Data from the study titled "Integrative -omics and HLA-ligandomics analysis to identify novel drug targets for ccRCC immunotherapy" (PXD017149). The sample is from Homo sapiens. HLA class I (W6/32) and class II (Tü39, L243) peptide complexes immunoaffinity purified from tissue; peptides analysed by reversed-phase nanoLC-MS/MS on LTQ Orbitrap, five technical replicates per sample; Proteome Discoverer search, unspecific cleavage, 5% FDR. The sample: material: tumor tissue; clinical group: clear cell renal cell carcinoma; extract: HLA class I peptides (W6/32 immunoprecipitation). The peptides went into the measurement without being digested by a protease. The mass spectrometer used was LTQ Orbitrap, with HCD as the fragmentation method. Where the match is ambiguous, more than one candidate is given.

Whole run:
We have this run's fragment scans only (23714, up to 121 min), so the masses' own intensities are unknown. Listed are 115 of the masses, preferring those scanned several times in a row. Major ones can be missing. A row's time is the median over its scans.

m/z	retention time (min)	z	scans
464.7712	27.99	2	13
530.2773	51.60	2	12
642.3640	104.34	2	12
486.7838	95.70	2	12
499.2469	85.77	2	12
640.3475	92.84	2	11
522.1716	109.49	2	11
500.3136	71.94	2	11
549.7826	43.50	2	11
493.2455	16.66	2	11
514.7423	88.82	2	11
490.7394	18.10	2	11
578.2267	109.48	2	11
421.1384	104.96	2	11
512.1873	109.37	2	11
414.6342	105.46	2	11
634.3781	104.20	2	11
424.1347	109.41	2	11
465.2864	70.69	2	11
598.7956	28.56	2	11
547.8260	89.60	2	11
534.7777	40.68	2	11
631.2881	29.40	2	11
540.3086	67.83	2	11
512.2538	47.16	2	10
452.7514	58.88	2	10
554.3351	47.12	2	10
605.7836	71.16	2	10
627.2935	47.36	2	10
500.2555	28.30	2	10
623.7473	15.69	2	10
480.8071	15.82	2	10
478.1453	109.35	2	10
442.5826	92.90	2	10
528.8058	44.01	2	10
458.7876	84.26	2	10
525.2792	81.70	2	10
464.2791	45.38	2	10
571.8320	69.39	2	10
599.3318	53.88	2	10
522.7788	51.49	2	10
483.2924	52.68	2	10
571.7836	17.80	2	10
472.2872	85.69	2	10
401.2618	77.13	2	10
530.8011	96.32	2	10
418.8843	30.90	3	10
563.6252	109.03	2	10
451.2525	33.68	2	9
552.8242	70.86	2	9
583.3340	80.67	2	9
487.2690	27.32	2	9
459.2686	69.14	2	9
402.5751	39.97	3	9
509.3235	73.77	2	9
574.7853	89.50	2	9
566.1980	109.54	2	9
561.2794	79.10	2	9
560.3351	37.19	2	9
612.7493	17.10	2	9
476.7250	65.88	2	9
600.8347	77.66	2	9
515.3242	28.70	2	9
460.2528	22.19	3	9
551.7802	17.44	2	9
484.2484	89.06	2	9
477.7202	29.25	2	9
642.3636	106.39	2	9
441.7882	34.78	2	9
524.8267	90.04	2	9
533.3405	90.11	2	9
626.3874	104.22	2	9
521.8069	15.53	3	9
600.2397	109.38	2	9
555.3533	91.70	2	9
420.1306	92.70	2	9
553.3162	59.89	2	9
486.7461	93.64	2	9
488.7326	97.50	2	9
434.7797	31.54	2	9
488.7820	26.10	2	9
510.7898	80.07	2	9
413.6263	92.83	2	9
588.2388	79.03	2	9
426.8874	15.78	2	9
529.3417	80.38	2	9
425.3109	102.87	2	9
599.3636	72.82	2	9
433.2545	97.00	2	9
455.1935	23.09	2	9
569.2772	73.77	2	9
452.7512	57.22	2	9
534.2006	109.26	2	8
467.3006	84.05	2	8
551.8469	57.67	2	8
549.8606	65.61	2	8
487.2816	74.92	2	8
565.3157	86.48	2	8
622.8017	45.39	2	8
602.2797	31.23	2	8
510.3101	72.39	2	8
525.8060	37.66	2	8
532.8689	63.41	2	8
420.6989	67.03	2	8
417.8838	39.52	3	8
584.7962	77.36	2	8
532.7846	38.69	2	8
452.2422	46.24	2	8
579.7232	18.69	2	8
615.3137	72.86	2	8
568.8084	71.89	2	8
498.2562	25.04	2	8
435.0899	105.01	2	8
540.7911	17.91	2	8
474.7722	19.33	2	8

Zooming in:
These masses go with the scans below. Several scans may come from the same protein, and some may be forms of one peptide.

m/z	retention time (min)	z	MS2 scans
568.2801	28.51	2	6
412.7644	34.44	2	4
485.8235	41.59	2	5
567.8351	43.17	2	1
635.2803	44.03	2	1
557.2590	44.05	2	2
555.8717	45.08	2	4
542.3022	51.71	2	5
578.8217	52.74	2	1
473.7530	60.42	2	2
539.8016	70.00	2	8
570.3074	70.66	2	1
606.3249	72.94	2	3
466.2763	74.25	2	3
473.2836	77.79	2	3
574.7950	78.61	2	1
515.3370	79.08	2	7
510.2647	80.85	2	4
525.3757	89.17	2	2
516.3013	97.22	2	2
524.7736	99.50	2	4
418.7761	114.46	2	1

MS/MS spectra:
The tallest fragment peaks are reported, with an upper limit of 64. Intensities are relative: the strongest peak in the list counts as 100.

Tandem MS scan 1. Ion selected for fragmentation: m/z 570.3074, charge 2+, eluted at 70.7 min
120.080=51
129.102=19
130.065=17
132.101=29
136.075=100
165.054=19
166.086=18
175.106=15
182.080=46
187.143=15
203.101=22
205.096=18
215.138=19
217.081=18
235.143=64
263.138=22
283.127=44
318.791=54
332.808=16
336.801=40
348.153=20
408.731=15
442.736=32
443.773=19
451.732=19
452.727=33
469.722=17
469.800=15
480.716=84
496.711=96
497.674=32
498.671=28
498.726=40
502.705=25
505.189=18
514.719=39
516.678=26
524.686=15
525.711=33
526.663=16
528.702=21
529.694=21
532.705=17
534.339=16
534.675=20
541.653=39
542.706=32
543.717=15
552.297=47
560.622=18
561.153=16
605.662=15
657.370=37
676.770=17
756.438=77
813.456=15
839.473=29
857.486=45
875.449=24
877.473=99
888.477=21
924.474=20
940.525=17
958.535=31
Peak identities: immonium Y = 136.08, b6 = 756.44, y1 = 182.08, b7 = 857.49, y2 = 283.13, b5 = 657.37, b8 = 958.54, b7-18 = 839.47, b8-18 = 940.53
Top candidate: [Gln->pyro-Glu]-QRIYLVTTY, 0.85 / LRIEPFTTY, 0.05

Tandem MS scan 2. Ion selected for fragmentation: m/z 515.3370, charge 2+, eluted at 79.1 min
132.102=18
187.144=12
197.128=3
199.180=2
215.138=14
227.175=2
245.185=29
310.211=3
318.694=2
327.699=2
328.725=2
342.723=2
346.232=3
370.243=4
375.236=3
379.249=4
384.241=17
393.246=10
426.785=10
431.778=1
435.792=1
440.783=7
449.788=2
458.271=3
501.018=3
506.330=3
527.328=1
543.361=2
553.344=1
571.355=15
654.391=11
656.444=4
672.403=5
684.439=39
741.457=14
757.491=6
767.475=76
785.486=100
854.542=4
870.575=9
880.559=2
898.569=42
Peak identities: b7 = 785.49, b7-18 = 767.48, b8 = 898.57, b6 = 684.44, y2 = 245.19, y1 = 132.10, b7-18^2 = 384.24, b5 = 571.36, internal-LT = 215.14, internal-LT-28 = 187.14, b7^2 = 393.25, a8 = 870.58, b8-18^2 = 440.78, a7 = 757.49, a6 = 656.44, y3 = 346.23, b4 = 458.27, internal-LT-18 = 197.13, prec-18^2 = 506.33, b8^2 = 449.79, b6^2 = 342.72, b8-18 = 880.56, y2-18 = 227.18, a5 = 543.36, b5-18 = 553.34
Top candidate: SRLTLLTLL, 0.99

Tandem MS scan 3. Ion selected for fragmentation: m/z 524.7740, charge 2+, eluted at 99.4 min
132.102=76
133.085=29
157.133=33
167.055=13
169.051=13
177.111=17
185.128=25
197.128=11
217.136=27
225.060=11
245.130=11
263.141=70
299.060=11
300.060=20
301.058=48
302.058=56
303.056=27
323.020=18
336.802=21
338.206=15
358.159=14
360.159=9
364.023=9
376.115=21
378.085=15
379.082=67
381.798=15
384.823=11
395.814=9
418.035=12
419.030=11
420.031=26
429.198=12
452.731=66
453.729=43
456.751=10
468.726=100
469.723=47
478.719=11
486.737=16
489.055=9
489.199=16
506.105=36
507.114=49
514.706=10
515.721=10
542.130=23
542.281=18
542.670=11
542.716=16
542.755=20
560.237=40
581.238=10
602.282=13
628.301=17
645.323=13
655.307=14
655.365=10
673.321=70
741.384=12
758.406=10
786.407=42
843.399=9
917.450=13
Peak identities: y1 = 132.10, b6 = 673.32, y2 = 263.14, b7 = 786.41, b5 = 560.24, a2 = 157.13, b2 = 185.13, internal-MDE = 376.12, internal-LMDE = 489.20, internal-DEI = 358.16, b6-18 = 655.31, a6 = 645.32, b8 = 917.45, y2-18 = 245.13, a7 = 758.41, internal-LMD = 360.16
Top candidate: ALMDEILML, 0.90

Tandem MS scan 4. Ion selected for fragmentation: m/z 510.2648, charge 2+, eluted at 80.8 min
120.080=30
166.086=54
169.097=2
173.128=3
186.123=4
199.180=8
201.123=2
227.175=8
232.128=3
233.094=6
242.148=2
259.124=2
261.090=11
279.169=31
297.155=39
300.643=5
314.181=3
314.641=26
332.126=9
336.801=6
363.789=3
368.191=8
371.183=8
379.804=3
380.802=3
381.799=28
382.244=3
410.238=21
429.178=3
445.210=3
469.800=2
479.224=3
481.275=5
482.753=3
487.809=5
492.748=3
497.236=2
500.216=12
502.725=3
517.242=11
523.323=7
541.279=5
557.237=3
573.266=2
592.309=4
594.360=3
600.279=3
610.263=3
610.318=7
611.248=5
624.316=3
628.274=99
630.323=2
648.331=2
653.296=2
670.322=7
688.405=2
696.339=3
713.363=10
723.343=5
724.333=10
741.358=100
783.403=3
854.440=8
Peak identities: b7 = 741.36, b6 = 628.27, y1 = 166.09, internal-PAQ = 297.16, y2 = 279.17, immonium F = 120.08, internal-PAQL = 410.24, b5 = 500.22, b2 = 261.09, a7 = 713.36, b7-17 = 724.33, b3 = 332.13, b8 = 854.44, internal-LL-28 = 199.18, internal-APAQ = 368.19, internal-LL = 227.18, internal-PAQLL = 523.32, a2 = 233.09, b7-18 = 723.34, b6-17 = 611.25, b6-18 = 610.26, b4 = 429.18, a6 = 600.28, internal-QL = 242.15, internal-AP = 169.10, y6 = 688.41
Top candidate: MEAPAQLLF, 0.99

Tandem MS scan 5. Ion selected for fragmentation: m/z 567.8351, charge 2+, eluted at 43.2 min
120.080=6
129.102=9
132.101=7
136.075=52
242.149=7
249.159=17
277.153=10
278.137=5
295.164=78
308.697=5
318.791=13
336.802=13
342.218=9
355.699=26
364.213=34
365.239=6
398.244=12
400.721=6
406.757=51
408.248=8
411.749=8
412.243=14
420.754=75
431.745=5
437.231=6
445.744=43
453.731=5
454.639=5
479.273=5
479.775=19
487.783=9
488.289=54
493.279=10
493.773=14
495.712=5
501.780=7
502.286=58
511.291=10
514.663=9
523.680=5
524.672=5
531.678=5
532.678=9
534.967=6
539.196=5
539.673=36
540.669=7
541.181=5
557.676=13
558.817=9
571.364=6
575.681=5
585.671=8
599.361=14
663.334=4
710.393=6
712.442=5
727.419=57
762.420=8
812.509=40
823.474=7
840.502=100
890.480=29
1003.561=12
Peak identities: b7 = 840.50, y2 = 295.16, b7^2 = 420.75, b8^2 = 502.29, b6 = 727.42, immonium Y = 136.08, a7 = 812.51, b6^2 = 364.21, b6-17^2 = 355.70, b7-17^2 = 412.24, b5 = 599.36, b8-17^2 = 493.77, b8 = 1003.56, b8-18^2 = 493.28, y2-18 = 277.15, y3 = 408.25, b7-18^2 = 411.75, internal-IQ = 242.15, y1 = 132.10, b7-17 = 823.47, b6-17 = 710.39, a5 = 571.36
Top candidate: KRNSIQIYL, 0.99

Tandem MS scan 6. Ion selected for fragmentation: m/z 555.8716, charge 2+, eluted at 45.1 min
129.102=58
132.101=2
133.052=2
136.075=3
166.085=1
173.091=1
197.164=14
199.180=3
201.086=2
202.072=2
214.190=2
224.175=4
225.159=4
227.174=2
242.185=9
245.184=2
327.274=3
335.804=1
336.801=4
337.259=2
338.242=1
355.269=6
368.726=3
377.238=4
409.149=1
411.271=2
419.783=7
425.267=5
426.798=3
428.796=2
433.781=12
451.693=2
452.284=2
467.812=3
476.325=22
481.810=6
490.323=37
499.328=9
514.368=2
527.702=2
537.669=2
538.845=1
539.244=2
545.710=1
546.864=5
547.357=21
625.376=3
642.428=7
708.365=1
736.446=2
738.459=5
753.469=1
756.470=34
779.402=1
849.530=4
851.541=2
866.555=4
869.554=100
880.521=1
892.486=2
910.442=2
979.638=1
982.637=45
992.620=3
Peak identities: y7 = 869.55, y8 = 982.64, b8^2 = 490.32, y6 = 756.47, prec-17^2 = 547.36, b7^2 = 433.78, b2 = 242.19, y5 = 642.43, b3 = 355.27, b8-17^2 = 481.81, b7-17^2 = 425.27, prec-18^2 = 546.86, b2-17 = 225.16, b2-18 = 224.18, b7 = 866.56, b6^2 = 377.24, b7-17 = 849.53, a3 = 327.27, b6-17^2 = 368.73, y4 = 514.37, b3-18 = 337.26, y1 = 132.10, a2 = 214.19, y2 = 245.18, y2-18 = 227.17, b6-17 = 736.45, b4-17 = 452.28, b6 = 753.47, b3-17 = 338.24, b8 = 979.64
Top candidate: KIINQRLIL, 0.99

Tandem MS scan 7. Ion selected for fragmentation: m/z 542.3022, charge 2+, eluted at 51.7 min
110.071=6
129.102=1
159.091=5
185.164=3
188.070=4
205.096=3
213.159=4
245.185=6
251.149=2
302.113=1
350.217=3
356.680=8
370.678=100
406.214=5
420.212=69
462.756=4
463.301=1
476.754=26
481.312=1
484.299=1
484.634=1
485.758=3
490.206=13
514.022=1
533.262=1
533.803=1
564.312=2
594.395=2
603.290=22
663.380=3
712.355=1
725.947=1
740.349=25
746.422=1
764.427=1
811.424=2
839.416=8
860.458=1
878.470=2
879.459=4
Peak identities: b6^2 = 370.68, b7^2 = 420.21, b8^2 = 476.75, b6 = 740.35, b5 = 603.29, b4 = 490.21, b7 = 839.42, y2 = 245.19, immonium H = 110.07, internal-VL = 213.16, internal-LHV = 350.22, internal-VL-28 = 185.16, internal-LH = 251.15, a7 = 811.42, y5 = 594.40, a6 = 712.36, y4-18 = 463.30, y4 = 481.31
Top candidate: RMSDLHVLL, 0.99

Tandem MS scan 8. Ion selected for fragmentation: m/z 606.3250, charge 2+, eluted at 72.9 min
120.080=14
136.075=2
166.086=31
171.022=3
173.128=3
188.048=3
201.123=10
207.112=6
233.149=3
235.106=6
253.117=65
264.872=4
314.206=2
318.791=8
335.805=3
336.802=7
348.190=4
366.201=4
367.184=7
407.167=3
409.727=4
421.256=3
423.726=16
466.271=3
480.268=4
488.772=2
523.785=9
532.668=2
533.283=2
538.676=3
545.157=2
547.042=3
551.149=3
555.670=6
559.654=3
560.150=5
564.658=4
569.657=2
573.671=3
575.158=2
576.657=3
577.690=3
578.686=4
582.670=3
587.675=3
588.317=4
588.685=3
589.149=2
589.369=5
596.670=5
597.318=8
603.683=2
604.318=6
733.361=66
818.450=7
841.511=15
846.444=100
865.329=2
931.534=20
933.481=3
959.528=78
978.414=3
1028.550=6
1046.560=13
Peak identities: b8 = 846.44, b9 = 959.53, b7 = 733.36, y2 = 253.12, y1 = 166.09, a9 = 931.53, b8^2 = 423.73, immonium F = 120.08, b10 = 1046.56, internal-LS = 201.12, b10^2 = 523.79, prec-18^2 = 597.32, a8 = 818.45, b7^2 = 367.18, b6 = 604.32, b10-18 = 1028.55, y2-18 = 235.11, y3 = 366.20, b9^2 = 480.27, y3-18 = 348.19, internal-LS-28 = 173.13, b5 = 533.28, internal-LLS = 314.21
Top candidate: GRFTAAELLSF, 0.99

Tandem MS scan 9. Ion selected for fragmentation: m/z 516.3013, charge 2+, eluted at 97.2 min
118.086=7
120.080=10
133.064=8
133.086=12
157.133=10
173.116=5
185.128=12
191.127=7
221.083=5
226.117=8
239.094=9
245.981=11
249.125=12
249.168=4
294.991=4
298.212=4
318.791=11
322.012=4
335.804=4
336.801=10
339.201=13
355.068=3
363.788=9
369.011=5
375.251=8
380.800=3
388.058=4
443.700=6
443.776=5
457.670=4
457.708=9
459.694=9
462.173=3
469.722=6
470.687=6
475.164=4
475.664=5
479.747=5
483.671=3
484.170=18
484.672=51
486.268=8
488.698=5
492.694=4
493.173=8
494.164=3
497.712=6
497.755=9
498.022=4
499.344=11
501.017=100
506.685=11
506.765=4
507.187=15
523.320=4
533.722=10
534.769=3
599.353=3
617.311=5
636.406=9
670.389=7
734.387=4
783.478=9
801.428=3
Peak identities: y2 = 249.13, b2 = 185.13, immonium F = 120.08, a2 = 157.13, b7 = 783.48, b6 = 636.41, y1 = 118.09, y6 = 734.39, b5 = 523.32, b3 = 298.21
Top candidate: AILPQLFMV, 0.90

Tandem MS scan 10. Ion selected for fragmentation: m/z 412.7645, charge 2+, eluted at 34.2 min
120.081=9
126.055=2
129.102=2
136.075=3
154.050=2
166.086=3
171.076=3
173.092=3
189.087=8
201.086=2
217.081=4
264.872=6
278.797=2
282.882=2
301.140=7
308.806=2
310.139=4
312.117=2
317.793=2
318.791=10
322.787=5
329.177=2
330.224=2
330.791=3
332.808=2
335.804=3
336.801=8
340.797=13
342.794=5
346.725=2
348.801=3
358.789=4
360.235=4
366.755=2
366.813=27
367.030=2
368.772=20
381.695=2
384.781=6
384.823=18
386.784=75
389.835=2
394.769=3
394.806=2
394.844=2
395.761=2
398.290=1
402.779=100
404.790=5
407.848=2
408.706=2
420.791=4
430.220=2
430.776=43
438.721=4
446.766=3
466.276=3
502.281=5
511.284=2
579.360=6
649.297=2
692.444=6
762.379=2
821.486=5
Peak identities: no ion series assigned
Top candidate: no peptide assigned

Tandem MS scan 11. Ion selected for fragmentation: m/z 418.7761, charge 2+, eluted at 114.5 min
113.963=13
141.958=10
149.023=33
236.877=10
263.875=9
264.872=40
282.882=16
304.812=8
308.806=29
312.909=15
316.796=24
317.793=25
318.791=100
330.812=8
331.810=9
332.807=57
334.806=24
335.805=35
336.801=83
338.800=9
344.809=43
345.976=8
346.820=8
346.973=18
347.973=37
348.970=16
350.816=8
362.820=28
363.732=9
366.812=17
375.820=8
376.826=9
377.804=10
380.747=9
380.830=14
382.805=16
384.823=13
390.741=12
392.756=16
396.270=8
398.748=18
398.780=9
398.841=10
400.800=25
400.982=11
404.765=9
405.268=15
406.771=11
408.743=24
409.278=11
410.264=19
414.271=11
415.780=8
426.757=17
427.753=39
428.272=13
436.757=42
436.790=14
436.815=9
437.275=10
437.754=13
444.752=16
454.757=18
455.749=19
Peak identities: no ion series assigned
Top candidate: no confident match

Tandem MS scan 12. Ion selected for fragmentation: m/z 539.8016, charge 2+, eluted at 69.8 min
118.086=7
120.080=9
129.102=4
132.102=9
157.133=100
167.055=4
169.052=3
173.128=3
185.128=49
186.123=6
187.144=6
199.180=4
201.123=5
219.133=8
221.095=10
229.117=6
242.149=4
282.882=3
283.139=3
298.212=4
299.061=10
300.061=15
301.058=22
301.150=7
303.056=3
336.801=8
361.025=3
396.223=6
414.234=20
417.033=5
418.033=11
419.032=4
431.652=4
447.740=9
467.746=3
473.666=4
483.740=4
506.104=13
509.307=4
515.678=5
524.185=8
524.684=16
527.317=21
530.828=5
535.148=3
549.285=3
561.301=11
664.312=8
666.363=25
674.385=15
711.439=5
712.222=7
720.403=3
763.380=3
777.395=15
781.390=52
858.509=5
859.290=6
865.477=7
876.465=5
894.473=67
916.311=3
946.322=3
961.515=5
Peak identities: a2 = 157.13, y8 = 894.47, y7 = 781.39, b2 = 185.13, y6 = 666.36, internal-IDGK = 414.23, y2 = 221.10, y8^2 = 447.74, immonium F = 120.08, y1 = 118.09, internal-DGK = 301.15, internal-ID = 229.12, internal-GK = 186.12, b8 = 858.51, internal-ID-28 = 201.12, y8-18 = 876.47, b9 = 961.52, b7 = 711.44, b3 = 298.21, y7-18 = 763.38
Top candidate: AIIDGKIFCV, 0.99

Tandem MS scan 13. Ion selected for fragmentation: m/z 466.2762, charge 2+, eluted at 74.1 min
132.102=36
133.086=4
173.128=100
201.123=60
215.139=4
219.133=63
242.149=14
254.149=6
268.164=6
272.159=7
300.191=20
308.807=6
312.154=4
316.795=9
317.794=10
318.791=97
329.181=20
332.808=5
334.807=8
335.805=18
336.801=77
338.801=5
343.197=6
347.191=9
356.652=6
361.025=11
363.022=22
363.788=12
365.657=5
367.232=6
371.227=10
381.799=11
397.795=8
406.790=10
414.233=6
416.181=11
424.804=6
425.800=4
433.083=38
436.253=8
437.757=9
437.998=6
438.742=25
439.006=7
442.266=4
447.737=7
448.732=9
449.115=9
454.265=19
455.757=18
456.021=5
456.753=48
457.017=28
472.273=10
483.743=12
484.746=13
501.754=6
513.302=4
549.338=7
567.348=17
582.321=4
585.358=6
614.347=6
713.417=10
Peak identities: a2 = 173.13, y2 = 219.13, b2 = 201.12, y1 = 132.10, b3 = 300.19, y3-18 = 329.18, b5-18 = 454.27, b6-18 = 567.35, b4 = 371.23, b7 = 713.42, b5 = 472.27, y3 = 347.19, internal-VAT = 272.16, y6-18 = 614.35, internal-TLQ = 343.20, internal-VAT-18 = 254.15, b6 = 585.36, internal-ATLQ = 414.23, y4-18 = 442.27
Top candidate: SLVATLQSL, 0.99

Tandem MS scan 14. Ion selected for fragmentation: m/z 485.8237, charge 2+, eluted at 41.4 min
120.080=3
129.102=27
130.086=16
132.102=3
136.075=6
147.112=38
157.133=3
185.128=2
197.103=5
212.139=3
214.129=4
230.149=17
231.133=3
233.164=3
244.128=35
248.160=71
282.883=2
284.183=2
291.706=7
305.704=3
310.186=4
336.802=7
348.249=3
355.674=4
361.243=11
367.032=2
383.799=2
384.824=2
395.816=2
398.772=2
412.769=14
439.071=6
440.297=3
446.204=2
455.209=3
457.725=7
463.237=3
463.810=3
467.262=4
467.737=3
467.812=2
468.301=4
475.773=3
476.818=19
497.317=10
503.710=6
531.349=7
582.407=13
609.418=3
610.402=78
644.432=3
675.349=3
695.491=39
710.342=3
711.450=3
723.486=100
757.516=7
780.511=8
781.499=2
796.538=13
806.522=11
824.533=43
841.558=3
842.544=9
Peak identities: b7 = 723.49, b6 = 610.40, y2 = 248.16, b8 = 824.53, a7 = 695.49, y1 = 147.11, y1-18 = 129.10, prec-18^2 = 476.82, y2-18 = 230.15, y1-17 = 130.09, b8^2 = 412.77, a6 = 582.41, a8 = 796.54, y3 = 361.24, b8-18 = 806.52, b5 = 497.32, y5 = 531.35, y7 = 757.52, b2-17 = 197.10, b2 = 214.13, b3-17 = 310.19, b6^2 = 305.70, b4 = 440.30, b4-17^2 = 212.14, y6 = 644.43, y2-17 = 231.13
Top candidate: GRLLGIITK, 0.99

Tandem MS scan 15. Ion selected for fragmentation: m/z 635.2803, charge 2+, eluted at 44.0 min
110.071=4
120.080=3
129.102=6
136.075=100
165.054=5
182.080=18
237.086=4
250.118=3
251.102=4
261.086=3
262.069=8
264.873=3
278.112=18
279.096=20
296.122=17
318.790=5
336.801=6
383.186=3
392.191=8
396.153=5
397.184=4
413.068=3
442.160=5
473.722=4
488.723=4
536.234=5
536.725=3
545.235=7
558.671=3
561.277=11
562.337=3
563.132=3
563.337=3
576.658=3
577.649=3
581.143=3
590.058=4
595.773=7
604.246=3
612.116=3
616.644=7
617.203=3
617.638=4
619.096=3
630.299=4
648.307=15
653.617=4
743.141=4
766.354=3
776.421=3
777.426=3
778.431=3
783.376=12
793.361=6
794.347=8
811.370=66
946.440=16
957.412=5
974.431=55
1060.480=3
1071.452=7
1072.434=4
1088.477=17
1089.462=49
Peak identities: immonium Y = 136.08, b6 = 811.37, b7 = 974.43, y2-17 = 279.10, y1 = 182.08, y2-18 = 278.11, y2 = 296.12, b8 = 1088.48, a7 = 946.44, b5 = 648.31, a6 = 783.38, b4 = 561.28, b6-17 = 794.35, b8-17 = 1071.45, b6-18 = 793.36, b8-17^2 = 536.23, y3-17 = 442.16, b7-17 = 957.41, b6-18^2 = 397.18, b5-18 = 630.30, internal-SY = 251.10, immonium F = 120.08, a8 = 1060.48
Top candidate: QRFESYYNY, 0.99

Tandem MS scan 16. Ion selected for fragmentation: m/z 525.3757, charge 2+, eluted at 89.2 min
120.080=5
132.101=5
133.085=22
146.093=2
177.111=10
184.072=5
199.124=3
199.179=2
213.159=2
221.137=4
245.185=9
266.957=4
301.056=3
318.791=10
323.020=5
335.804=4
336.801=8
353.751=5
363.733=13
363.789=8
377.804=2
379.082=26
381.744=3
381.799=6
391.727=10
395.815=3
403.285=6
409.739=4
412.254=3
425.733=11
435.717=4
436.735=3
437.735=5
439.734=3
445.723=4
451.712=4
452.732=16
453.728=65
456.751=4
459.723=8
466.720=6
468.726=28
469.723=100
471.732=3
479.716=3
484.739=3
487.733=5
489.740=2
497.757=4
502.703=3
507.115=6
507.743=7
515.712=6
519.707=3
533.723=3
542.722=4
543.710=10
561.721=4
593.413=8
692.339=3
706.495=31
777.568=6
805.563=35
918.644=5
Peak identities: b7 = 805.56, b6 = 706.50, y2 = 245.19, b5 = 593.41, a7 = 777.57, b7^2 = 403.29, y1 = 132.10, b8 = 918.64, b6^2 = 353.75
Top candidate: RLIPIIVLL, 0.55 / PRLLLLVLL, 0.35

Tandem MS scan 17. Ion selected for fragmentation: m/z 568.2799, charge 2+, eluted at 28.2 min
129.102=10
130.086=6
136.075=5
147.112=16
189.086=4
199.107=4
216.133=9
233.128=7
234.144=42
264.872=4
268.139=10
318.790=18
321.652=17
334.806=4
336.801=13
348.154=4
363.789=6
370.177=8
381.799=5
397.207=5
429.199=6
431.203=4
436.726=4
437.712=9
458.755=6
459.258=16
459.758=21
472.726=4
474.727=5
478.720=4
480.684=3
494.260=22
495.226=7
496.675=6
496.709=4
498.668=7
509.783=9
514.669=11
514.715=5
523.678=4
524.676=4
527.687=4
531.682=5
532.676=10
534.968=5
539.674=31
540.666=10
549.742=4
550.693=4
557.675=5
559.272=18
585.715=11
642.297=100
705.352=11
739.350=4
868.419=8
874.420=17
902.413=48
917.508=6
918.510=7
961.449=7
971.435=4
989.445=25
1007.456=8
Peak identities: b5 = 642.30, b7 = 902.41, y2 = 234.14, b8 = 989.45, y4 = 494.26, prec-18^2 = 559.27, a7 = 874.42, b5^2 = 321.65, y1 = 147.11, y6 = 705.35, y1-18 = 129.10, b2 = 268.14, y2-18 = 216.13, y7 = 868.42, b6^2 = 370.18, a8 = 961.45, b8^2 = 495.23, y1-17 = 130.09, immonium Y = 136.08, y3 = 397.21, internal-PYS = 348.15, b8-18 = 971.44, b3 = 431.20, b6 = 739.35
Top candidate: [Gln->pyro-Glu]-QRYPNPYSK, 0.99

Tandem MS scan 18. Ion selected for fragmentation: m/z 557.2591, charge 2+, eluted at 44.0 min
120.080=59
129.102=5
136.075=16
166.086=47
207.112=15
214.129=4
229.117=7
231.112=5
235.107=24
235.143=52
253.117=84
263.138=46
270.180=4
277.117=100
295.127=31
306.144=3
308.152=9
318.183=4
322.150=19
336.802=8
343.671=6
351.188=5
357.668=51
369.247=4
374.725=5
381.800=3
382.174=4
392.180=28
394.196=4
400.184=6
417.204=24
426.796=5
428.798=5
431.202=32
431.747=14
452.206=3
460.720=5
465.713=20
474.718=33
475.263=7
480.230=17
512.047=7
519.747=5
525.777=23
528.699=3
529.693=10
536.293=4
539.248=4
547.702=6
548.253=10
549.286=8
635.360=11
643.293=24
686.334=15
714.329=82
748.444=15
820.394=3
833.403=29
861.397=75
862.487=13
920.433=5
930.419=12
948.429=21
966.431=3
Peak identities: y2 = 253.12, b6 = 714.33, b7 = 861.40, immonium F = 120.08, b6^2 = 357.67, y1 = 166.09, b8^2 = 474.72, b7^2 = 431.20, a7 = 833.40, b5 = 643.29, y2-18 = 235.11, b8 = 948.43, b8-18^2 = 465.71, b5^2 = 322.15, b4 = 480.23, immonium Y = 136.08, a6 = 686.33, b8-18 = 930.42, prec-18^2 = 548.25, y3 = 400.18, b3 = 351.19, y8-18^2 = 519.75, a8 = 920.43, y3-18 = 382.17, b2 = 214.13, internal-AFS = 306.14
Top candidate: GRHEYAFSF, 0.99
Probably co-isolated: HRLEVINSF (2+), giving b4 = 536.29, b5 = 635.36, b6 = 748.44, b7 = 862.49

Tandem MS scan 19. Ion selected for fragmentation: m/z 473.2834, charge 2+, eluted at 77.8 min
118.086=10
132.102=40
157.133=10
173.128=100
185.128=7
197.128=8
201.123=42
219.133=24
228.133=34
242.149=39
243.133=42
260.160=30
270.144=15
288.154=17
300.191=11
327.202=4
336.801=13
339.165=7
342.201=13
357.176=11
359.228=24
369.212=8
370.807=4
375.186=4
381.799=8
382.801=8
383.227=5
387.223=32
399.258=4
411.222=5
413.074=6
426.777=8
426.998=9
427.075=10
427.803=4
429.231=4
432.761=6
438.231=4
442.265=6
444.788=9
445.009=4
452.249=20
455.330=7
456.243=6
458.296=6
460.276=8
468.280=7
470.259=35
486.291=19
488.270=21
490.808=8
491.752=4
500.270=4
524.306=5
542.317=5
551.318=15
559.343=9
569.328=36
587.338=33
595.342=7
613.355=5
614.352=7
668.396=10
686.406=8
Peak identities: a2 = 173.13, b2 = 201.12, y2-17 = 243.13, y1 = 132.10, y2-18 = 242.15, b6-18 = 569.33, b5-18 = 470.26, internal-VQ = 228.13, b6 = 587.34, internal-SSLV = 387.22, y2 = 260.16, y3 = 359.23, b5 = 488.27, b3 = 288.15, b3-18 = 270.14, y3-17 = 342.20, b4-18 = 357.18, internal-SLV = 300.19, b7-18 = 668.40, a6 = 559.34, a5 = 460.28, b7 = 686.41, y4 = 458.30, internal-SLVV = 399.26, b4 = 375.19, internal-VVQ = 327.20
Top candidate: SLSSLVVQL, 0.99

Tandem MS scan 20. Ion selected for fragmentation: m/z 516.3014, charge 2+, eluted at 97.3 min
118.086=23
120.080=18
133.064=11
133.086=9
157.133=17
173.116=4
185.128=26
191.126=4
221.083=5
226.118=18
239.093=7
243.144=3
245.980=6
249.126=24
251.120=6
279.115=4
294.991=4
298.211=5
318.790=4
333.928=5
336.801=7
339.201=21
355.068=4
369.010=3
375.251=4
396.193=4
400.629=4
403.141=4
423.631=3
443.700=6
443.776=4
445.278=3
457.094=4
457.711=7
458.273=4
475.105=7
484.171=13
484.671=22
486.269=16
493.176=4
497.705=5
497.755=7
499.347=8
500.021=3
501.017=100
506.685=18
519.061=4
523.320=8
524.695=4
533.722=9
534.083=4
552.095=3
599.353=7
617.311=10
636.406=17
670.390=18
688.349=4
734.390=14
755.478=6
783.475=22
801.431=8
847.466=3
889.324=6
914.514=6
The same precursor as scan 9 and at about the same time. The peaks in common include scan 9's b2, b3, b5, b6, b7, y1, y2 and y6.
Peak identities: b2 = 185.13, y2 = 249.13, y1 = 118.09, b7 = 783.48, internal-LPQ = 339.20, immonium F = 120.08, a2 = 157.13, b6 = 636.41, internal-PQLF = 486.27, y6 = 734.39, internal-PQLFM = 617.31, b5 = 523.32, b8 = 914.51, a7 = 755.48, b3 = 298.21, y3 = 396.19, y7 = 847.47
Top candidate: AILPQLFMV, 0.99

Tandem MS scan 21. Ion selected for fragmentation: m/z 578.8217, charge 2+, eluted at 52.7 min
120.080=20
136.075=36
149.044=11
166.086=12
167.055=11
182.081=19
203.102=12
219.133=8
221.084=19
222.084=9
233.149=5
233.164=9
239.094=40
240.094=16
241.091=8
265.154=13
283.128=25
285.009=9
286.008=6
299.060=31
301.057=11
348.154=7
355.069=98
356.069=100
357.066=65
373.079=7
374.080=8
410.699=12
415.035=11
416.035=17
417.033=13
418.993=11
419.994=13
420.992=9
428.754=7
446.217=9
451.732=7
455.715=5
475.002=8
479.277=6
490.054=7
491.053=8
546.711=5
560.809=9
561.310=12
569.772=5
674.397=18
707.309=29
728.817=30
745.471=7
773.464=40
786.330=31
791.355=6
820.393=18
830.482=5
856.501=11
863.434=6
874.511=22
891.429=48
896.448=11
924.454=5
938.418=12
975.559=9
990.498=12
Compared with scan 1, this peptide measures about 17.03 Da heavier. Shared peaks include scan 1's y1 and y2. Shifted by that mass: that scan's b5 to 674.40, b6 to 773.46, b7 to 874.51, b8 to 975.56.
Peak identities: b6 = 773.46, immonium Y = 136.08, y2 = 283.13, b7 = 874.51, y1 = 182.08, b5 = 674.40, b4 = 561.31, b7-18 = 856.50, b8 = 975.56, a6 = 745.47, b7-18^2 = 428.75, b8-18^2 = 479.28
Top candidate: QRIYLVTTY, 0.98

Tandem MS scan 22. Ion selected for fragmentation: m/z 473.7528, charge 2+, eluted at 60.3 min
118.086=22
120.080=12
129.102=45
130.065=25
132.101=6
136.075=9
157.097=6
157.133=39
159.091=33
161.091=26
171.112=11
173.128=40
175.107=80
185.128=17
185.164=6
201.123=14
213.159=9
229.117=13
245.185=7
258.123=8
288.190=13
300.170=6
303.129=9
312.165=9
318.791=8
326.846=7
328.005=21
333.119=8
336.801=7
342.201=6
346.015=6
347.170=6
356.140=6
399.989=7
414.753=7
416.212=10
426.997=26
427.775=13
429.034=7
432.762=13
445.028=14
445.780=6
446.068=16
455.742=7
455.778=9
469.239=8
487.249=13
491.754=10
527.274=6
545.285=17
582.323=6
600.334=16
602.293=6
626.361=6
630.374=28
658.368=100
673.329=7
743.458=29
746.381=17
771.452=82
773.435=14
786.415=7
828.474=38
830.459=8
Peak identities: a2 = 157.13, immonium W = 159.09, y2 = 161.09, b2 = 185.13, b6 = 600.33, b5 = 487.25, b5-18 = 469.24, b7 = 786.42, b6-18 = 582.32, y3 = 347.17
Top candidate: ALSSQIWAA, 0.98

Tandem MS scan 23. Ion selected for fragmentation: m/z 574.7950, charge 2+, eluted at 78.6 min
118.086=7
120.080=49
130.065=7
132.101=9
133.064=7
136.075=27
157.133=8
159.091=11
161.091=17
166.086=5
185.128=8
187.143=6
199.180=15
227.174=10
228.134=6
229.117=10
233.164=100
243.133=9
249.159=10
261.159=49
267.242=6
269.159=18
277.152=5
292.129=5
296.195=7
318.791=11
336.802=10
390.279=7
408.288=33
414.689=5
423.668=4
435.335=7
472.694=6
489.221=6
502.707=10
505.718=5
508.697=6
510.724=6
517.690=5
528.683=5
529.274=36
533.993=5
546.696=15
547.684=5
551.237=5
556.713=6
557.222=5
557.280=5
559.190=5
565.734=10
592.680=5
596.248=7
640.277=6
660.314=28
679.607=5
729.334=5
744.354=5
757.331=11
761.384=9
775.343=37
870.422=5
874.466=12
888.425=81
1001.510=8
Peak identities: a2 = 233.16, y7 = 888.43, b2 = 261.16, immonium F = 120.08, y6 = 775.34, y4 = 529.27, y5 = 660.31, immonium Y = 136.08, y2 = 269.16, internal-LL-28 = 199.18, y6-18 = 757.33, internal-LD = 229.12, internal-LL = 227.17, y1 = 132.10, y8 = 1001.51, y7-18 = 870.42
Top candidate: FLLDMPYHI, 0.99

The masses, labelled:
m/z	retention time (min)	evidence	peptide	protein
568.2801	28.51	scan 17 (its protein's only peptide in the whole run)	[Gln->pyro-Glu]-QRYPNPYSK	PRELID1 (rests on one peptide)
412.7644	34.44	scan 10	unassigned	-
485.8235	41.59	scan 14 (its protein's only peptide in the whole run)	GRLLGIITK	CLCN3 (or a close relative) (rests on one peptide)
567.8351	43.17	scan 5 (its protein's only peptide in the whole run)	KRNSIQIYL	GPR34 (rests on one peptide)
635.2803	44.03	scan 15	QRFESYYNY	EIF3L
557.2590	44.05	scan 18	GRHEYAFSF	ARRDC3
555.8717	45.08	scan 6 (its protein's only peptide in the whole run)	KIINQRLIL	C16orf87 (rests on one peptide)
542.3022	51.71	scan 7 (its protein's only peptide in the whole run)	RMSDLHVLL	HABP2 (rests on one peptide)
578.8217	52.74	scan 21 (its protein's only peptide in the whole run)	QRIYLVTTY	PRIMPOL (rests on one peptide)
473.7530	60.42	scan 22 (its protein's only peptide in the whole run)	ALSSQIWAA	HAMP (rests on one peptide)
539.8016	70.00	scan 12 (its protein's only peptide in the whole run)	AIIDGKIFCV	PPP4C (rests on one peptide)
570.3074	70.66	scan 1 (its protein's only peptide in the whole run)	[Gln->pyro-Glu]-QRIYLVTTY	PRIMPOL (rests on one peptide)
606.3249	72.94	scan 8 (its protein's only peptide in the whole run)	GRFTAAELLSF	SPPL3 (rests on one peptide)
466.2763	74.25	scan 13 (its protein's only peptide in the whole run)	SLVATLQSL	IFI27 (rests on one peptide)
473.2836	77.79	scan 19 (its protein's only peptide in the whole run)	SLSSLVVQL	SMARCC2 (rests on one peptide)
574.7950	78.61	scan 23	FLLDMPYHI	PDGFRB
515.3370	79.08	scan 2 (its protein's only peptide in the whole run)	SRLTLLTLL	SERPING1 (rests on one peptide)
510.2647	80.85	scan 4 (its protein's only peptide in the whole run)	MEAPAQLLF	IGKV3D-11 (or a close relative) (rests on one peptide)
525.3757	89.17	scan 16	RLIPIIVLL (uncertain)	MYO1G, if the peptide is right
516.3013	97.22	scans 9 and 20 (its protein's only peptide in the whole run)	AILPQLFMV	KDELR1 (rests on one peptide)
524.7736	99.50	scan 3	ALMDEILML	SYNE1
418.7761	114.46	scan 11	unassigned	-